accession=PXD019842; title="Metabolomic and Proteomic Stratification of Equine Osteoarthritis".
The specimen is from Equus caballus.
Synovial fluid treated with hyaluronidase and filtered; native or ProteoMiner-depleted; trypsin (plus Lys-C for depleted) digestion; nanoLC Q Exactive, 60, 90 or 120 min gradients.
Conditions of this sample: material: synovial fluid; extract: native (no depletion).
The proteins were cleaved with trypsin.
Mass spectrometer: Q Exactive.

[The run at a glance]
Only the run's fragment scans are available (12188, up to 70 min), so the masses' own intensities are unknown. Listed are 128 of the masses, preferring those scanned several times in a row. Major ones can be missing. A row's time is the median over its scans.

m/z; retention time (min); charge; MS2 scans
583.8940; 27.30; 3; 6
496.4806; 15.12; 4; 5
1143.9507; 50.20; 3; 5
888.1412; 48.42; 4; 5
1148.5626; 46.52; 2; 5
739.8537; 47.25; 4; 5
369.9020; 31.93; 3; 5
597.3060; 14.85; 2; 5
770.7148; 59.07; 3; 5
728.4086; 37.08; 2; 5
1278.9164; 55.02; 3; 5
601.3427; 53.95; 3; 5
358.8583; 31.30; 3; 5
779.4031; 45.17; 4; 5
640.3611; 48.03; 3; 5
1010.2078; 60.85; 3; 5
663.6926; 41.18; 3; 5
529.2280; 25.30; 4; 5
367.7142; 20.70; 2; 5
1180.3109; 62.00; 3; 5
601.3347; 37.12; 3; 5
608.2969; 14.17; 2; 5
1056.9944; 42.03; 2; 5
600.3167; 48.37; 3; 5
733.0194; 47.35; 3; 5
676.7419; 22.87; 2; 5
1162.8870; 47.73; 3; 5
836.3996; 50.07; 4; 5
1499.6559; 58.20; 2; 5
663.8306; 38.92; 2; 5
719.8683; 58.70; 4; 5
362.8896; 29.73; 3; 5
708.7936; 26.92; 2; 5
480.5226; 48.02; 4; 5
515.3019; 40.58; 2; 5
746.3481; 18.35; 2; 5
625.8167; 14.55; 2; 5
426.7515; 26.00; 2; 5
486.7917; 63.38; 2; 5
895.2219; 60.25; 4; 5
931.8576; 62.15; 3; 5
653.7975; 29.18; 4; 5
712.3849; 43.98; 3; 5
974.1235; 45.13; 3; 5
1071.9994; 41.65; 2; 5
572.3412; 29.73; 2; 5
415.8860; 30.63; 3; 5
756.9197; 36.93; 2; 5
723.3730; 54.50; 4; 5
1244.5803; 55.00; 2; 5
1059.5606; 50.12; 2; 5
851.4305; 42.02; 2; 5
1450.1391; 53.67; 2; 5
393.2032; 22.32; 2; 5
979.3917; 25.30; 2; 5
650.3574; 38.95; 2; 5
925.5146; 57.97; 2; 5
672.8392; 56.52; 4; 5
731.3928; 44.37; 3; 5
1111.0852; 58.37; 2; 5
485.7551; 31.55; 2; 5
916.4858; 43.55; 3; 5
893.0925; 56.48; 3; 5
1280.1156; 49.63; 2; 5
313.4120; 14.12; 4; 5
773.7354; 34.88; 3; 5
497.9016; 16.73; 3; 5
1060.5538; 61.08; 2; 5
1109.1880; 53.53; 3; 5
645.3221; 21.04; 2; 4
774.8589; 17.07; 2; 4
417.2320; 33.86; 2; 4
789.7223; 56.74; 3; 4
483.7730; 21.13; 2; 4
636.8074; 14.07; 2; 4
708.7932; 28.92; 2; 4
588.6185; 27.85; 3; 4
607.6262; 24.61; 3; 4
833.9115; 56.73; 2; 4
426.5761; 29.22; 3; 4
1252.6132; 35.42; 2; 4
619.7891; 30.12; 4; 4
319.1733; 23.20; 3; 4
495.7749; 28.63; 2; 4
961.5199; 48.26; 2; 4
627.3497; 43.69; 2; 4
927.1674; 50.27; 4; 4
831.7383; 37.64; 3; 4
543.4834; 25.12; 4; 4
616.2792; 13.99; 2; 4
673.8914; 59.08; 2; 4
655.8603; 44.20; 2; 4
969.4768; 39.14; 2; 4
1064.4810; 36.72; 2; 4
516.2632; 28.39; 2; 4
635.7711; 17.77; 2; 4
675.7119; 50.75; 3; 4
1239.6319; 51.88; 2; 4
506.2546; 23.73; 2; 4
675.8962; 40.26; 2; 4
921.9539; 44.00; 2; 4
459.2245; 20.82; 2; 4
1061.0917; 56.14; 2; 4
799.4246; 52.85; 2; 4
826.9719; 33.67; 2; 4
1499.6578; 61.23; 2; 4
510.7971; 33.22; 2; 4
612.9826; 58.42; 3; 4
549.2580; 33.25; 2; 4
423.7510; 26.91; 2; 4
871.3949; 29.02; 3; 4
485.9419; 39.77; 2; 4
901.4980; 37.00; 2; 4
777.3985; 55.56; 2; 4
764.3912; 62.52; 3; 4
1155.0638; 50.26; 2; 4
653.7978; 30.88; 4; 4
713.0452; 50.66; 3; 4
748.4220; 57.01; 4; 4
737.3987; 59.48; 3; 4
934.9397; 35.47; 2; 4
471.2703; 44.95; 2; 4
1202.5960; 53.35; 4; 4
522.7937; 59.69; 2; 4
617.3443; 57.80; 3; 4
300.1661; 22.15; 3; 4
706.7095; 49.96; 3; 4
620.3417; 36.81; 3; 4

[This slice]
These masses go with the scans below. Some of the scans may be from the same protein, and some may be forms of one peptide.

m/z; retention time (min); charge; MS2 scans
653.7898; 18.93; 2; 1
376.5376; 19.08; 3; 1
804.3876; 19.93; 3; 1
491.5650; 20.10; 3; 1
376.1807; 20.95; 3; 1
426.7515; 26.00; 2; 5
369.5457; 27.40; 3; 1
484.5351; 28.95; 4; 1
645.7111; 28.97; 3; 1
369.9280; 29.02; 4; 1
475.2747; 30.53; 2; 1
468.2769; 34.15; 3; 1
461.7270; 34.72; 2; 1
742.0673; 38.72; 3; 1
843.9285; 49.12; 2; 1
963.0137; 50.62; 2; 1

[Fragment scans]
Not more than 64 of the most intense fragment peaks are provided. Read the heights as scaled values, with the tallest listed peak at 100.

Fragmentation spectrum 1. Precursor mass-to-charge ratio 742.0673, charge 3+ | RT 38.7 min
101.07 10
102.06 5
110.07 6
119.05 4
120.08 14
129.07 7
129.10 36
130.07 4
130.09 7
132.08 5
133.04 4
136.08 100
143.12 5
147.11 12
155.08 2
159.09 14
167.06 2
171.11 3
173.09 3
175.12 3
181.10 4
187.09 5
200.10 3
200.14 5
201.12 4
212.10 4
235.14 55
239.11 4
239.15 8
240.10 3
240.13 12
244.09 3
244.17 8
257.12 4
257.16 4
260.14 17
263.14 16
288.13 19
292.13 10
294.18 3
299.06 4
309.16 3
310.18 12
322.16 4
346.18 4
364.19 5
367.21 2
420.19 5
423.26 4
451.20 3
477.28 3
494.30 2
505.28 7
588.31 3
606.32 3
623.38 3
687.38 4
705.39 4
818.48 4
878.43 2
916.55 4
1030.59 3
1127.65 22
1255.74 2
Marked peaks:
  147.11 y1
  310.18 y2
  423.26 y3
  623.38 y5
  916.55 y8
  1030.59 y10
  1127.65 y11
  1255.74 y12
  263.14 b2
  364.19 b3
  129.10 y1-H2O
  130.09 y1-NH3
  346.18 b3-H2O
  235.14 a2
  155.08 internal PG
  201.12 internal VT
  212.10 internal PGG
  257.12 internal QQ
  257.16 internal QK
  260.14 internal TW-CO
  288.13 internal TW
  292.13 internal YQ
  294.18 internal PPV
  309.16 internal PGGP
  420.19 internal YQQ
  451.20 internal TWY
  494.30 internal PPVTV
  505.28 internal PGGPPV
  101.07 imm Q
  136.08 imm Y
  159.09 imm W
ID: YVTWYQQKPGGPPVTVIYK
Reliability: very strong
Other candidates: none in contention

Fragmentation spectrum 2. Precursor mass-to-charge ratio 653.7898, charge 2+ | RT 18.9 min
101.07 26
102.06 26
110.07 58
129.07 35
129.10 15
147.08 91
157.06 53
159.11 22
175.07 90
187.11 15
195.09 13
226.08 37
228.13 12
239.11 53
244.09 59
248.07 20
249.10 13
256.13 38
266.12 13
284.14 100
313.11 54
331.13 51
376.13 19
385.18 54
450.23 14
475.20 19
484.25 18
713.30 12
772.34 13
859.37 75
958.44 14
Marked peaks:
  147.08 y1
  284.14 y2
  385.18 y3
  484.25 y4
  772.34 y6
  859.37 y7
  958.44 y8
  175.07 b2
  129.07 y1-H2O
  266.12 y2-H2O
  157.06 b2-H2O
  244.09 b3-H2O
  331.13 b4-H2O
  159.11 internal SV-CO
  187.11 internal SV
  228.13 internal QV
  239.11 internal TH
  248.07 internal SC[+57.0215]
  376.13 internal SC[+57.0215]Q
  475.20 internal VSC[+57.0215]Q
  101.07 imm Q
  110.07 imm H
ID: SSSSVSC[+57.0215]QVTHQ
Reliability: very strong
Other candidates: none in contention

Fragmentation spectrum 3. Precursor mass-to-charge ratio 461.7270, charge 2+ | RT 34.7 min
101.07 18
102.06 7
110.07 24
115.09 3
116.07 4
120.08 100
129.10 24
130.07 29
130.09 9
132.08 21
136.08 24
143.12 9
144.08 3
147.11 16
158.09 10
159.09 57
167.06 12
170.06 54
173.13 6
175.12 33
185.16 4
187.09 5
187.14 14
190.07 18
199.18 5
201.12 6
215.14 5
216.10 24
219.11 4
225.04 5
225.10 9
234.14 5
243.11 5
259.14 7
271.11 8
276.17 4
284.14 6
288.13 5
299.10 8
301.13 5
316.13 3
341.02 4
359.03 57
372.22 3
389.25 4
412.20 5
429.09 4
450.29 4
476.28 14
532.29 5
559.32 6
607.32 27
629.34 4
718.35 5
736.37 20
Marked peaks:
  175.12 y1
  276.17 y2
  389.25 y3
  476.28 y4
  607.32 y5
  736.37 y6
  316.13 b2
  158.09 y1-NH3
  259.14 y2-NH3
  372.22 y3-NH3
  718.35 y6-H2O
  288.13 a2
  102.06 imm E
  159.09 imm W
ID: WEMSLTR
Reliability: very strong
Other candidates: none in contention

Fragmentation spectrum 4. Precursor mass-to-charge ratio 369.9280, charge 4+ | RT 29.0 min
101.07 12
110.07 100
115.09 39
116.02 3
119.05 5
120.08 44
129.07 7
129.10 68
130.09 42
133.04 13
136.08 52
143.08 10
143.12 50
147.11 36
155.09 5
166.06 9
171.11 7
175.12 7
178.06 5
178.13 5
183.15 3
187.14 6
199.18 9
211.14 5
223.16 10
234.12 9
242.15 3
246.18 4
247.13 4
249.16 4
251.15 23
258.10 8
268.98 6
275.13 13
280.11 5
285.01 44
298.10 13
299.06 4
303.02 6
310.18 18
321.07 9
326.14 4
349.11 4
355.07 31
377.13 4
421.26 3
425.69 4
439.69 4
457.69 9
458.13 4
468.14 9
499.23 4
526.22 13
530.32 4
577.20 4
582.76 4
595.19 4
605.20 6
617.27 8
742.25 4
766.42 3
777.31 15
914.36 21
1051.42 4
Marked peaks:
  147.11 y1
  310.18 y2
  617.27 y4
  777.31 y5
  914.36 y6
  457.69 y6++
  1051.42 y7
  526.22 y7++
  582.76 y8++
  143.08 b2
  129.10 y1-H2O
  130.09 y1-NH3
  115.09 a2
  101.07 internal AG-CO
  129.07 internal AG
  143.12 internal GL-CO
  171.11 internal GL
  223.16 internal LH-CO
  242.15 internal AGL
  247.13 internal HH-CO
  251.15 internal LH
  275.13 internal HH
  298.10 internal HC[+57.0215]
  321.07 internal C[+57.0215]C[+57.0215]
  421.26 internal GLLH
  458.13 internal HC[+57.0215]C[+57.0215]
  468.14 internal C[+57.0215]C[+57.0215]F
  595.19 internal HHC[+57.0215]C[+57.0215]
  605.20 internal HC[+57.0215]C[+57.0215]F
  110.07 imm H
  120.08 imm F
  133.04 imm C(cam)
  136.08 imm Y
ID: AAGLLHHC[+57.0215]C[+57.0215]FYK
Reliability: very strong
Other candidates: none in contention

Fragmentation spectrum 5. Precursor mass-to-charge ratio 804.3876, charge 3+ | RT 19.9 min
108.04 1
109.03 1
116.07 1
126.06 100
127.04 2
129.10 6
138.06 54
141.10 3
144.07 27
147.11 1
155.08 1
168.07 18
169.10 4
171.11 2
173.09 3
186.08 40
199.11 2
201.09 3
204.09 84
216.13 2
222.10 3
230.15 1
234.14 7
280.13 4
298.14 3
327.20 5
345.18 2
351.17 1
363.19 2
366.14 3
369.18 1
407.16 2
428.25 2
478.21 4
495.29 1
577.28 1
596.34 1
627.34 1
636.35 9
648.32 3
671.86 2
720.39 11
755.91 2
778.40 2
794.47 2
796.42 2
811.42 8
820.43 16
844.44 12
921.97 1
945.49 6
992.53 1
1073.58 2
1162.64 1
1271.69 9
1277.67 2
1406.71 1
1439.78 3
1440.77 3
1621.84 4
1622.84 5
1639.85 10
Marked peaks:
  147.11 y1
  234.14 y2
  363.19 y3
  478.21 y4
  577.28 y5
  648.32 y6
  844.44 y8
  945.49 y9
  1073.58 y10
  1271.69 y12
  636.35 y12++
  671.86 y13++
  1439.78 y14
  720.39 y14++
  755.91 y15++
  201.09 b2
  298.14 b3
  369.18 b4
  796.42 b8
  992.53 b10
  1162.64 b12
  1277.67 b13
  1406.71 b14
  129.10 y1-H2O
  216.13 y2-H2O
  345.18 y3-H2O
  627.34 y12-H2O++
  280.13 b3-H2O
  351.17 b4-H2O
  778.40 b8-H2O
  173.09 a2
  138.06 HexNAc fragment oxonium
  144.07 HexNAc fragment oxonium
  168.07 HexNAc-2H2O oxonium
  186.08 HexNAc-H2O oxonium
  204.09 HexNAc oxonium
  366.14 HexHexNAc oxonium
  820.43 Y0++
  921.97 Y1++
  1639.85 Y0
  141.10 internal AP-CO
  169.10 internal AP
  171.11 internal VA
  199.11 internal PT
  230.15 internal TK
  327.20 internal PTK
  428.25 internal PTKT
  495.29 internal PAPTK
  596.34 internal PAPTKT
ID: EAPAPTKTPVAVDESK with O-linked sugar of composition HexNAc3Hex1 (+771.291 Da) (unlocalised)
Reliability: strong
Other candidates: none in contention

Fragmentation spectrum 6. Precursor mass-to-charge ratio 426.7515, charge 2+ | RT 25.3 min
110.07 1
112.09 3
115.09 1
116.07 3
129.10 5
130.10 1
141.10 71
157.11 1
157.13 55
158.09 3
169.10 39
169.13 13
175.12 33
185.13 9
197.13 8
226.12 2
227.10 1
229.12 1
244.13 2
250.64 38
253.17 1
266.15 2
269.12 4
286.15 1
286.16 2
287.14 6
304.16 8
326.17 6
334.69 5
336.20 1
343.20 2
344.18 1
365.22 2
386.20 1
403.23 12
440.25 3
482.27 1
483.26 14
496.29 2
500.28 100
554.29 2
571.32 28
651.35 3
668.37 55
Marked peaks:
  175.12 y1
  304.16 y2
  403.23 y3
  500.28 y4
  250.64 y4++
  571.32 y5
  286.16 y5++
  668.37 y6
  334.69 y6++
  185.13 b2
  157.11 y1-H2O
  158.09 y1-NH3
  286.15 y2-H2O
  287.14 y2-NH3
  386.20 y3-NH3
  482.27 y4-H2O
  483.26 y4-NH3
  554.29 y5-NH3
  651.35 y6-NH3
  157.13 a2
  141.10 internal PA-CO
  169.10 internal PA
  169.13 internal PV-CO
  197.13 internal PV
  229.12 internal VE
  266.15 internal PAP
  326.17 internal PVE
  365.22 internal PAPV
  112.09 imm R-NH3
ID: ALPAPVER
Reliability: very strong
Other candidates: none in contention

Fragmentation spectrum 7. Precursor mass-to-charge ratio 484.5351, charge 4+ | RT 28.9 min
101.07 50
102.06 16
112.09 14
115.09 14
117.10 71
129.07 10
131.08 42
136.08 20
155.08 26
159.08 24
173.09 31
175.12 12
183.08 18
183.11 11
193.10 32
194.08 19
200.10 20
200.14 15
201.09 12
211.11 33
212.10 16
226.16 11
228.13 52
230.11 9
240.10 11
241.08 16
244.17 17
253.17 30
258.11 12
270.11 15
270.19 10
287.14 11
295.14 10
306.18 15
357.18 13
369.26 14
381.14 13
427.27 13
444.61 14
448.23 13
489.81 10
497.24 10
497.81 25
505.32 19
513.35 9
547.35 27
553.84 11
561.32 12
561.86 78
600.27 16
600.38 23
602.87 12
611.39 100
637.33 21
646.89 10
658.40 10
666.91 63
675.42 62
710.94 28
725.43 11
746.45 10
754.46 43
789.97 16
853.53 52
Marked peaks:
  244.17 y2
  513.35 y4
  600.38 y5
  853.53 y8
  427.27 y8++
  505.32 y9++
  561.86 y10++
  611.39 y11++
  675.42 y12++
  710.94 y13++
  754.46 y14++
  789.97 y15++
  228.13 b2
  357.18 b3
  226.16 y2-H2O
  666.91 y12-NH3++
  211.11 b2-NH3
  497.24 b5-H2O
  200.14 a2
  131.08 internal AS-CO
  155.08 internal PG
  159.08 internal AS
  173.09 internal EA-CO
  183.08 internal EA-H2O
  200.10 internal AQ
  201.09 internal EA
  212.10 internal ASA-H2O
  230.11 internal ASA
  240.10 internal QE-H2O
  258.11 internal QE
  270.19 internal LR
  287.14 internal SAQ
  369.26 internal VLR
  101.07 imm Q
  102.06 imm E
  112.09 imm R-NH3
ID: VQEASAQVLRPGVSLRPK
Reliability: very strong
Other candidates: none in contention

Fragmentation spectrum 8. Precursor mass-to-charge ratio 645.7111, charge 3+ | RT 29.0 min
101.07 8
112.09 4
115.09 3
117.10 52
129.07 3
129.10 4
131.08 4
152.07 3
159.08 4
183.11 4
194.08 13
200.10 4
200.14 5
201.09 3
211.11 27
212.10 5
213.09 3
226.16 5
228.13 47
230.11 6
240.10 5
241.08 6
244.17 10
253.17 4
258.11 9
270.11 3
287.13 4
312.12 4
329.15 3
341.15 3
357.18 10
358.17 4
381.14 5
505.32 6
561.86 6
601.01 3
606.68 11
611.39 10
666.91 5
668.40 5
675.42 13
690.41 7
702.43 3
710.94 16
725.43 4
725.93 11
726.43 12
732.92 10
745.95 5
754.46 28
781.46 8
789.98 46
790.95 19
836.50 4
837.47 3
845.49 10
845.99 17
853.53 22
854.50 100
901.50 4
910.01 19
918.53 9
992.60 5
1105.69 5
The same neutral mass as scan 7, in a different charge state and at about the same time. Recurring here: scan 7's y8, y9++, y10++, y11++, y12++, y13++, y14++ and y15++.
Marked peaks:
  244.17 y2
  853.53 y8
  505.32 y9++
  561.86 y10++
  611.39 y11++
  675.42 y12++
  710.94 y13++
  754.46 y14++
  789.98 y15++
  854.50 y16++
  918.53 y17++
  228.13 b2
  357.18 b3
  129.10 y1-H2O
  226.16 y2-H2O
  836.50 y8-NH3
  992.60 y9-NH3
  1105.69 y10-NH3
  666.91 y12-NH3++
  702.43 y13-NH3++
  745.95 y14-NH3++
  781.46 y15-NH3++
  845.49 y16-H2O++
  845.99 y16-NH3++
  910.01 y17-NH3++
  211.11 b2-NH3
  837.47 b16-H2O++
  200.14 a2
  131.08 internal AS-CO
  159.08 internal AS
  200.10 internal AQ
  201.09 internal EA
  212.10 internal ASA-H2O
  230.11 internal ASA
  240.10 internal QE-H2O
  258.11 internal QE
  287.13 internal SAQ
  329.15 internal QEA
  358.17 internal ASAQ
  101.07 imm Q
  112.09 imm R-NH3
ID: VQEASAQVLRPGVSLRPK
Reliability: very strong
Other candidates: none in contention

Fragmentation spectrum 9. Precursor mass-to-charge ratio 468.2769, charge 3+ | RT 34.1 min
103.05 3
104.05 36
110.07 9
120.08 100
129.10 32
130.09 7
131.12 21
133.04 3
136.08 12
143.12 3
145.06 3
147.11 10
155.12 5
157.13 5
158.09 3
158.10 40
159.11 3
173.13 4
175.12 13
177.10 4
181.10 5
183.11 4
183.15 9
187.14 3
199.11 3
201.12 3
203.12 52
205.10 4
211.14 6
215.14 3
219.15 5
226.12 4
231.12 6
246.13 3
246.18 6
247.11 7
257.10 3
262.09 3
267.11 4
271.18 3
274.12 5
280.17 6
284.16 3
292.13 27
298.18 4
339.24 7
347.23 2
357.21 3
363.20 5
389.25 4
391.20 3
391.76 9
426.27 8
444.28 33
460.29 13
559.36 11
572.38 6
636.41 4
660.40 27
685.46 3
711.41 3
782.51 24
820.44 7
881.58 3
Marked peaks:
  147.11 y1
  246.18 y2
  347.23 y3
  444.28 y4
  572.38 y5
  685.46 y6
  782.51 y7
  391.76 y7++
  881.58 y8
  231.12 b2
  129.10 y1-H2O
  130.09 y1-NH3
  426.27 y4-H2O
  203.12 a2
  145.06 internal SG
  173.13 internal TV-CO
  177.10 internal GF-CO
  181.10 internal PT-H2O
  183.11 internal TV-H2O
  183.15 internal PL-CO
  199.11 internal PT
  201.12 internal TV
  205.10 internal GF
  211.14 internal PL
  280.17 internal PTV-H2O
  292.13 internal SGF
  298.18 internal PTV
  339.24 internal PLK
  391.20 internal VSGF
  636.41 internal PLKPTV
  104.05 imm M
  120.08 imm F
ID: MVSGFVPLKPTVK
Reliability: very strong
Other candidates: none in contention
Probably co-isolated: LC[+57.0215]TVATLR, 2+, precursor 467.26. Ions: y1 175.12, b2 274.12, y3 389.25, y4 460.29, y5 559.36, y6 660.40, y7 820.44

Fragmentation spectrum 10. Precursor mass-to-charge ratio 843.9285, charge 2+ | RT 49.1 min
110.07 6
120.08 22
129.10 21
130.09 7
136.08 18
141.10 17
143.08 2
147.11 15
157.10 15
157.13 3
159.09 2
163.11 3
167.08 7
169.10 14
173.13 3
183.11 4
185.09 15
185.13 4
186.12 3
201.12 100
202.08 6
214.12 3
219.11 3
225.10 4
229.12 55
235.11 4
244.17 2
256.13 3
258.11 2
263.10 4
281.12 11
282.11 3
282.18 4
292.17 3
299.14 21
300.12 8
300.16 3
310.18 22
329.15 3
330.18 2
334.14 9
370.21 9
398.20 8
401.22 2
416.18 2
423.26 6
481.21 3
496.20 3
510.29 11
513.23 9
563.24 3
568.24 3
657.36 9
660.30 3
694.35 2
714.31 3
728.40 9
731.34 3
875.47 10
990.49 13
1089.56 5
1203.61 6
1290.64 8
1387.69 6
Marked peaks:
  147.11 y1
  310.18 y2
  423.26 y3
  510.29 y4
  657.36 y5
  728.40 y6
  875.47 y7
  990.49 y8
  1089.56 y9
  1203.61 y10
  1290.64 y11
  1387.69 y12
  694.35 y12++
  229.12 b2
  300.16 b3
  129.10 y1-H2O
  130.09 y1-NH3
  292.17 y2-H2O
  201.12 a2
  141.10 internal AP-CO
  157.10 internal PS-CO
  157.13 internal LA-CO
  167.08 internal PS-H2O
  169.10 internal AP
  185.09 internal PS
  185.13 internal LA
  186.12 internal NV-CO
  202.08 internal SN
  214.12 internal NV
  219.11 internal FA
  235.11 internal FS
  256.13 internal APS
  263.10 internal DF
  281.12 internal PSN-H2O
  282.18 internal LAP
  299.14 internal PSN
  329.15 internal NVD
  334.14 internal DFA
  398.20 internal PSNV
  416.18 internal SNVD
  481.21 internal DFAF
  513.23 internal PSNVD
  660.30 internal PSNVDF
  120.08 imm F
  136.08 imm Y
ID: DLAPSNVDFAFSLYK
Reliability: very strong
Other candidates: none in contention

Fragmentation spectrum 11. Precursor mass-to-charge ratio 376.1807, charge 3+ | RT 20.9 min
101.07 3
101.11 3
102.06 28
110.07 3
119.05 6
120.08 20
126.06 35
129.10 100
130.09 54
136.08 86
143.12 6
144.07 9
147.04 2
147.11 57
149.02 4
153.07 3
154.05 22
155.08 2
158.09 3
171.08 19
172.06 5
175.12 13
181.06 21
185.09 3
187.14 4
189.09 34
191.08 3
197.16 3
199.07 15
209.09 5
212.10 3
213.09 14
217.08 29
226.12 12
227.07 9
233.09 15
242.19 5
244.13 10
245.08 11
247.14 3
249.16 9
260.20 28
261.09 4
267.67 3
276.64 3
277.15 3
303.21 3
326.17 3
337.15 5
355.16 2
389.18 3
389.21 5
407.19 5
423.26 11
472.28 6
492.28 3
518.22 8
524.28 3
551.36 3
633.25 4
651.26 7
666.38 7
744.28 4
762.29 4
Marked peaks:
  147.11 y1
  260.20 y2
  423.26 y3
  551.36 y4
  666.38 y5
  217.08 b2
  129.10 y1-H2O
  130.09 y1-NH3
  242.19 y2-H2O
  267.67 y4-NH3++
  389.21 y6-H2O++
  199.07 b2-H2O
  189.09 a2
  227.07 internal ED-H2O
  244.13 internal DK
  245.08 internal ED
  249.16 internal YL-CO
  277.15 internal YL
  407.19 internal DKY
  101.11 imm K
  102.06 imm E
  136.08 imm Y
ID: SEDEDKYLK
Reliability: very strong
Other candidates: none in contention

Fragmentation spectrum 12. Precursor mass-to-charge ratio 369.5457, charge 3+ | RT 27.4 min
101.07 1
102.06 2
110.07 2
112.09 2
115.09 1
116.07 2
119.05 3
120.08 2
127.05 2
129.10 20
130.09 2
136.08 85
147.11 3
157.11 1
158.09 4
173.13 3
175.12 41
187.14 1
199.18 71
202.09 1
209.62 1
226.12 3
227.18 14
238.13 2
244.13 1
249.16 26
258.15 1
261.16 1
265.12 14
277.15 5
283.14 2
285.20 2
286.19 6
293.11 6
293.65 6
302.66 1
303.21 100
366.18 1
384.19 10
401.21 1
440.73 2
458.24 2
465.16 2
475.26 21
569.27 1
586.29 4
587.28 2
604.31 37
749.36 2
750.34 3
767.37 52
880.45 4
Marked peaks:
  175.12 y1
  303.21 y2
  209.62 y3++
  475.26 y4
  238.13 y4++
  604.31 y5
  302.66 y5++
  767.37 y6
  384.19 y6++
  880.45 y7
  440.73 y7++
  227.18 b2
  157.11 y1-H2O
  158.09 y1-NH3
  285.20 y2-H2O
  286.19 y2-NH3
  401.21 y3-NH3
  458.24 y4-NH3
  586.29 y5-H2O
  293.65 y5-H2O++
  749.36 y6-H2O
  750.34 y6-NH3
  199.18 a2
  244.13 internal N[+0.9840]K
  249.16 internal IY-CO
  265.12 internal YE-CO
  277.15 internal IY
  293.11 internal YE
  465.16 internal YEGN[+0.9840]
  102.06 imm E
  112.09 imm R-NH3
  136.08 imm Y
ID: LLIYEGN[+0.9840]KR
Reliability: very strong
Other candidates: none in contention

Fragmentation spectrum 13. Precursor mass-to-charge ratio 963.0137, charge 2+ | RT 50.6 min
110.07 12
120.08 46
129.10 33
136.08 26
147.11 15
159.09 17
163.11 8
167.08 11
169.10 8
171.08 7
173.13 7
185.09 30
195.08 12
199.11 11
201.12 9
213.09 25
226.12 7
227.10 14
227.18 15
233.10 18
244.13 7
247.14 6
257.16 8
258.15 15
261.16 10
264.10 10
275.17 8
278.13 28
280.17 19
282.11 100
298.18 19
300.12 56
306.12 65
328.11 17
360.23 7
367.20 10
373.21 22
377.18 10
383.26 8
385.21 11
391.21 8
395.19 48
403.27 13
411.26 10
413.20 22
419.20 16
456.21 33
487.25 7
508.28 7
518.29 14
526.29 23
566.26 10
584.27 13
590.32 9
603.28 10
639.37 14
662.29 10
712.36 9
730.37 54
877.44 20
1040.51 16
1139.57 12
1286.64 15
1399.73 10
Marked peaks:
  147.11 y1
  275.17 y2
  403.27 y3
  518.29 y4
  730.37 y6
  877.44 y7
  1040.51 y8
  1139.57 y9
  1286.64 y10
  1399.73 y11
  213.09 b2
  300.12 b3
  413.20 b4
  526.29 b5
  639.37 b6
  129.10 y1-H2O
  257.16 y2-H2O
  258.15 y2-NH3
  712.36 y6-H2O
  195.08 b2-H2O
  282.11 b3-H2O
  395.19 b4-H2O
  508.28 b5-H2O
  185.09 a2
  385.21 a4
  173.13 internal SI-CO
  201.12 internal SI
  227.18 internal II
  244.13 internal DK
  247.14 internal FV
  261.16 internal LF
  280.17 internal PSI-H2O
  298.18 internal PSI
  328.11 internal PDD
  360.23 internal LFV
  411.26 internal PSII
  456.21 internal PDDK
  584.27 internal PDDKQ
  120.08 imm F
  136.08 imm Y
ID: DPSIILFVYFPDDKQK
Reliability: strong
Other candidates: none in contention

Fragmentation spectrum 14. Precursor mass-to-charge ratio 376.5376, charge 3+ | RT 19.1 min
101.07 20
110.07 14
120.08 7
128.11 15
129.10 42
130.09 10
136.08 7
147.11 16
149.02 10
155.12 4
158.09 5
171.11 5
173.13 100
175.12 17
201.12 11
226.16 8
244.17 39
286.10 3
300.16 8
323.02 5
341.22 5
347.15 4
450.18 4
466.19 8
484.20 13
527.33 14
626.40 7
Marked peaks: nothing assigned
ID: unassigned

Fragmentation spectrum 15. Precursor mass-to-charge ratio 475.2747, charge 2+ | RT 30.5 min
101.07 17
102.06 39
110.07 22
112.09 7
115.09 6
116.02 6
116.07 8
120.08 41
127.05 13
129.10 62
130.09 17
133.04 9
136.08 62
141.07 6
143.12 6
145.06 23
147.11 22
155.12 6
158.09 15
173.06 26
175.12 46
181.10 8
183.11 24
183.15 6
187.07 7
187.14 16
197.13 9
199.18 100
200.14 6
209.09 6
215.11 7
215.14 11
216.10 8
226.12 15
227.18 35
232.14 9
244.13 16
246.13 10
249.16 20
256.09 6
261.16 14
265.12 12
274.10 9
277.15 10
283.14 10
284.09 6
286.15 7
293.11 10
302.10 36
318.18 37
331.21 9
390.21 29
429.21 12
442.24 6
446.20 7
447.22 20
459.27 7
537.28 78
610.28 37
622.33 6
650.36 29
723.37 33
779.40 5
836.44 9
Compared with scan 12, this peptide measures about 157.08 Da lighter. Recurring here: scan 12's b2. Shifted by that mass: that scan's y4 to 318.18 (y3 here), y5 to 447.22 (y4 here), y6 to 610.28 (y5 here), y7 to 723.37 (y6 here).
Marked peaks:
  147.11 y1
  261.16 y2
  318.18 y3
  447.22 y4
  610.28 y5
  723.37 y6
  227.18 b2
  129.10 y1-H2O
  130.09 y1-NH3
  244.13 y2-NH3
  429.21 y4-H2O
  199.18 a2
  102.06 imm E
  136.08 imm Y
ID: LLIYEGNK
Reliability: very strong
Other candidates: none in contention

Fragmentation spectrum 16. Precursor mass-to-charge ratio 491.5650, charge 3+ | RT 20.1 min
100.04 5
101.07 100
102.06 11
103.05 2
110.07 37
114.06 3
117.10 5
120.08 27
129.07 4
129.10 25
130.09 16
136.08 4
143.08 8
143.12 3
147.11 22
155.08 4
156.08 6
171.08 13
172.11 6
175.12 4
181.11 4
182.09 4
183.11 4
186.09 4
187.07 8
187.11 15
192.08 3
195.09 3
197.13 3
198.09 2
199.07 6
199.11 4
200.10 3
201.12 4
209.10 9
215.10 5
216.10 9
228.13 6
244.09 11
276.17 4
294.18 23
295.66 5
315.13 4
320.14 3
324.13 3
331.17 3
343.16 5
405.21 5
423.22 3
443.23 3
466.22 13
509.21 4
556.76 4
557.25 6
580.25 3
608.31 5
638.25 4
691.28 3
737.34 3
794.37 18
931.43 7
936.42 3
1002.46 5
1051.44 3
Marked peaks:
  147.11 y1
  294.18 y2
  423.22 y3
  608.31 y5
  794.37 y7
  931.43 y8
  466.22 y8++
  1002.46 y9
  129.07 b1
  244.09 b2
  343.16 b3
  129.10 y1-H2O
  130.09 y1-NH3
  276.17 y2-H2O
  405.21 y3-H2O
  556.76 y10-H2O++
  557.25 y10-NH3++
  101.07 a1
  216.10 a2
  172.11 internal QA-CO
  181.11 internal AH-CO
  186.09 internal GQ
  187.07 internal GE
  187.11 internal DV-CO
  195.09 internal HG
  200.10 internal QA
  209.10 internal AH
  215.10 internal DV
  228.13 internal VQ
  315.13 internal EGQ
  324.13 internal HGE
  102.06 imm E
  110.07 imm H
  120.08 imm F
ID: [+57.0215]-ADVQAHGEGQEFK
Reliability: strong
Other candidates: none in contention

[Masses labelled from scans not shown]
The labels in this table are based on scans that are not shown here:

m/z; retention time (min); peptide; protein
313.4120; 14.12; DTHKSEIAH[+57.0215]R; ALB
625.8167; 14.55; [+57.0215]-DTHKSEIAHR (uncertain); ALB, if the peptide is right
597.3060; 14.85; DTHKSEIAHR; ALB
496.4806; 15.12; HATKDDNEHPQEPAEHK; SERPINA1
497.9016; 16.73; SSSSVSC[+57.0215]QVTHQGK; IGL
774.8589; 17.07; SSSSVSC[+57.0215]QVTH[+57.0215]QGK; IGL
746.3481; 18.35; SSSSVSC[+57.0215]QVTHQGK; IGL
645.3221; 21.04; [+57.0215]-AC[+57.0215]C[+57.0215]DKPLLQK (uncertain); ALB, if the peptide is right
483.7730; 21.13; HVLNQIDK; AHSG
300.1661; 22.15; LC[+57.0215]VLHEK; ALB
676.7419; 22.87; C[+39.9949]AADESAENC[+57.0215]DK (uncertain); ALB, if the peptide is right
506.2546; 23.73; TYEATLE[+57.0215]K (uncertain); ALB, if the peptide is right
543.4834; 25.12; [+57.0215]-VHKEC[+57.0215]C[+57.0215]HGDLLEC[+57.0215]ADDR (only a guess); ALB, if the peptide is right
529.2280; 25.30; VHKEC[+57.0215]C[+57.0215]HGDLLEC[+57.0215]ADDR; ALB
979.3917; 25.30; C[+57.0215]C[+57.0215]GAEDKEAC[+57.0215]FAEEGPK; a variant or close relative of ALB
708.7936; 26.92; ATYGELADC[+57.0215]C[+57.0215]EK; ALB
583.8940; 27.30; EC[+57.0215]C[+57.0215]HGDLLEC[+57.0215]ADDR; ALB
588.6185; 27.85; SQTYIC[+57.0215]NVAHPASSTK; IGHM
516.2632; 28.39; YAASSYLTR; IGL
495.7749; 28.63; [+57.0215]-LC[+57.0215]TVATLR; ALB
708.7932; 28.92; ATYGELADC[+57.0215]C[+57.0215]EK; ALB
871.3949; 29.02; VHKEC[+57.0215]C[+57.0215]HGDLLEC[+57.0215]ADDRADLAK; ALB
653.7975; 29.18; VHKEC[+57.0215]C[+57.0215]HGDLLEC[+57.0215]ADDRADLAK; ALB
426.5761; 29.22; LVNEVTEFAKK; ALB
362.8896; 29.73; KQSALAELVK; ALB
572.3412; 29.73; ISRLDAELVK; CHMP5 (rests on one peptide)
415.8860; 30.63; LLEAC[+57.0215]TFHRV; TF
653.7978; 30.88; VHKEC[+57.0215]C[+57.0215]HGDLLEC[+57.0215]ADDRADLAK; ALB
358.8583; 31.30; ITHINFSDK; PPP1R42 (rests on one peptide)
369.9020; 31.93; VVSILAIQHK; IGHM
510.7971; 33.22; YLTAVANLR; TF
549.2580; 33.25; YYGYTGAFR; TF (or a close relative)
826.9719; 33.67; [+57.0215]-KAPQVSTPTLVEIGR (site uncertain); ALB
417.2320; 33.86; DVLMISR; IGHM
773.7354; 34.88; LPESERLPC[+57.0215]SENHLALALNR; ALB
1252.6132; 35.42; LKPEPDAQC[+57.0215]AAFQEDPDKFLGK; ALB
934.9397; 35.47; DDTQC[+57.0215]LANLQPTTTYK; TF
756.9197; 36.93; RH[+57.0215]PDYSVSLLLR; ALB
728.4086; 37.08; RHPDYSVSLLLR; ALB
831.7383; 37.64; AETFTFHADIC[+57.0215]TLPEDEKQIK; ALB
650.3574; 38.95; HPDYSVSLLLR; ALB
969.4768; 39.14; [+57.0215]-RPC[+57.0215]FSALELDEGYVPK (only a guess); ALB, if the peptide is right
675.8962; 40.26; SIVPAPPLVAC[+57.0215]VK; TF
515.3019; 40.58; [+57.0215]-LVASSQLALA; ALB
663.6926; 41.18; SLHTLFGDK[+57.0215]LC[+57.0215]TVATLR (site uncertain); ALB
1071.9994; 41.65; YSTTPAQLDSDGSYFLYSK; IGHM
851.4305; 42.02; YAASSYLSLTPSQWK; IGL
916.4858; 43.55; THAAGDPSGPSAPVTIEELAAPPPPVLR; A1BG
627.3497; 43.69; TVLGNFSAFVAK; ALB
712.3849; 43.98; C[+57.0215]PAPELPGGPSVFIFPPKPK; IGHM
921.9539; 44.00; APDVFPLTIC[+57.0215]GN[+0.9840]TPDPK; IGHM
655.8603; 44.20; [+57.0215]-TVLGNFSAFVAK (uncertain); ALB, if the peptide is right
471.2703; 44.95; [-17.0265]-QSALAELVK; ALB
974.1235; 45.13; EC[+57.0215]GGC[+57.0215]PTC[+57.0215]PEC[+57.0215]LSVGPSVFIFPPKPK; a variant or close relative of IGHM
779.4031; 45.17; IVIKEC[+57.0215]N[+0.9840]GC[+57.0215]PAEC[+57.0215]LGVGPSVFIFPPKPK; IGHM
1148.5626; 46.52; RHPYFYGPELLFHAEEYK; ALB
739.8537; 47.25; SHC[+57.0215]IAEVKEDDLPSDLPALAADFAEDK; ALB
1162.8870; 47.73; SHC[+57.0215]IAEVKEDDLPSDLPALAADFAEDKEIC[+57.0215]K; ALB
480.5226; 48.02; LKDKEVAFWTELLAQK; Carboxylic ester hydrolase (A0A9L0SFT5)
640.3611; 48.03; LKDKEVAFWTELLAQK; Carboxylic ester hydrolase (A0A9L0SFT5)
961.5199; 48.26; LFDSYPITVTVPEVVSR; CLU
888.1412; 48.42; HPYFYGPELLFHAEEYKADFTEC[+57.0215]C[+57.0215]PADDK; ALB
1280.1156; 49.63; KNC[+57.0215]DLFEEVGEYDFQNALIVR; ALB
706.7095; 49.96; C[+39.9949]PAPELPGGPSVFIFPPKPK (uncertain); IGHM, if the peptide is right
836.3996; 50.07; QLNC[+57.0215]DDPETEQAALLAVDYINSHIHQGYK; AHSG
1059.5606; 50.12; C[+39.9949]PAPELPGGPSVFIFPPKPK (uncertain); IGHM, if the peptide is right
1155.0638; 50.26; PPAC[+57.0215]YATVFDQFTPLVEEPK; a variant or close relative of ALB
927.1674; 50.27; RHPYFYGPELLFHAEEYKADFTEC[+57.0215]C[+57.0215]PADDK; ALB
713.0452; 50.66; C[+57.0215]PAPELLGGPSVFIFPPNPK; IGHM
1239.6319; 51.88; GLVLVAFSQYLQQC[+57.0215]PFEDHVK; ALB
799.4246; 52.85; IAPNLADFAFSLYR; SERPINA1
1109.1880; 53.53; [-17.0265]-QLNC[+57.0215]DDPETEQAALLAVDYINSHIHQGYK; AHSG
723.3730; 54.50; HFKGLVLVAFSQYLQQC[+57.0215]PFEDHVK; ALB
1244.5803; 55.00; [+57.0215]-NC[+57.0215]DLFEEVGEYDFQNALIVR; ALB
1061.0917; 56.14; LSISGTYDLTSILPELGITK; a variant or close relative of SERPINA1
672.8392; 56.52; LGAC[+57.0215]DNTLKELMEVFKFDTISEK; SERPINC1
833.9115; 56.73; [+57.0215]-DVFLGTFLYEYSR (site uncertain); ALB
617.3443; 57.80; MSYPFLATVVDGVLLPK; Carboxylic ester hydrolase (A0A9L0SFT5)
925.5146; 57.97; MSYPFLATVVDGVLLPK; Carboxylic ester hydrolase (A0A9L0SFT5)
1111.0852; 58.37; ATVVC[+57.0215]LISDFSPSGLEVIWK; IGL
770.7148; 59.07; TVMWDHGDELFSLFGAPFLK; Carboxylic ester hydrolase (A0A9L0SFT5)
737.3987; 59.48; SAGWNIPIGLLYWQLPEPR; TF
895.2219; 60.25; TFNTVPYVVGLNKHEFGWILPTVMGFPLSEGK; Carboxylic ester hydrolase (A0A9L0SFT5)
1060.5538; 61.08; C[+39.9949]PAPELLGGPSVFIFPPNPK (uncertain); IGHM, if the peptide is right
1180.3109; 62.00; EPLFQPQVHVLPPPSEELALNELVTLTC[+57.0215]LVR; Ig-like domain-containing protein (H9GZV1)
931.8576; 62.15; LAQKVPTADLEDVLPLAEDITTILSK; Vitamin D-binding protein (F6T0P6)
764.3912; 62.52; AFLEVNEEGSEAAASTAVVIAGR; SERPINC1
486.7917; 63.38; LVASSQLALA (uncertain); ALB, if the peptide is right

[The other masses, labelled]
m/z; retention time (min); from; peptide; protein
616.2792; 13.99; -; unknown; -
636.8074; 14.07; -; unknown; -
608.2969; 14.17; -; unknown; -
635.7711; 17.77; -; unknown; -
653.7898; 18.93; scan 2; SSSSVSC[+57.0215]QVTHQ; IGL
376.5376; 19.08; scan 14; unknown; -
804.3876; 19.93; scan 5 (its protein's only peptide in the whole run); EAPAPTKTPVAVDESK and O-linked sugar of composition HexNAc3Hex1 (+771.291 Da), position not fixed by the fragments; ECRG4 augurin (A0A9L0SGK4) (rests on one peptide)
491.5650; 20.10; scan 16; [+57.0215]-ADVQAHGEGQEFK; ITIH1
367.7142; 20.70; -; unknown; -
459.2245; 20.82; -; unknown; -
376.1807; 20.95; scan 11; SEDEDKYLK; SPP1
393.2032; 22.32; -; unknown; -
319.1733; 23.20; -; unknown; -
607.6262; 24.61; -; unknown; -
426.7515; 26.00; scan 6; ALPAPVER; IGHM
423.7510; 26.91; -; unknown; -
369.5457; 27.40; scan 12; LLIYEGN[+0.9840]KR; a variant or close relative of IGL
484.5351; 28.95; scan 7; VQEASAQVLRPGVSLRPK; A1BG
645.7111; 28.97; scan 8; VQEASAQVLRPGVSLRPK; A1BG
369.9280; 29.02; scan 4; AAGLLHHC[+57.0215]C[+57.0215]FYK; G6PC1
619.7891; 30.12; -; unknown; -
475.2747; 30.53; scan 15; LLIYEGNK; a variant or close relative of IGL
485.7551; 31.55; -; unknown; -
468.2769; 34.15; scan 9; MVSGFVPLKPTVK; A2M
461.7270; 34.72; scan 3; WEMSLTR; SERPINA6
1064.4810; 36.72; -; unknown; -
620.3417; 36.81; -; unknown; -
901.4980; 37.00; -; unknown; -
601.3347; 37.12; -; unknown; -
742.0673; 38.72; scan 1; YVTWYQQKPGGPPVTVIYK; Ig-like domain-containing protein (A0A3Q2I2H1)
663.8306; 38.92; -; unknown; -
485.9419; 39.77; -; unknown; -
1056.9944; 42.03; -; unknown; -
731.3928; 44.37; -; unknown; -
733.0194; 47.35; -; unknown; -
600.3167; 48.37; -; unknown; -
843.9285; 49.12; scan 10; DLAPSNVDFAFSLYK; SERPINA6
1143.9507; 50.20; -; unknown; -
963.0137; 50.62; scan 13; DPSIILFVYFPDDKQK; Lipocalin/cytosolic fatty-acid binding domain-containing protein (A0A9L0RPN5)
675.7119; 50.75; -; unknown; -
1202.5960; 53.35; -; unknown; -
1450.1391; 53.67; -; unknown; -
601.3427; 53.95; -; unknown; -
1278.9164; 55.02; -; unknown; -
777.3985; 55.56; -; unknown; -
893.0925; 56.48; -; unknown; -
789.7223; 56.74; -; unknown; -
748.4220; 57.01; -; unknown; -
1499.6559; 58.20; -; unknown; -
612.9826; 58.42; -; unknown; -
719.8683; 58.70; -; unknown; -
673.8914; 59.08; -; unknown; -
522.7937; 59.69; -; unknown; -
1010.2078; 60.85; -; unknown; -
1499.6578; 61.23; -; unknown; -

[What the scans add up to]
- Scans 2, 12 and 15: 3 peptides of Immmunoglobulin lambda light chain variable region (IGL, A0A0A1E981) or of its close relatives.
- Scans 3 and 10: 2 peptides of Corticosteroid-binding globulin (SERPINA6, F7DRS2). These scans cover residues 37-51 and 287-293 of its 406 residues.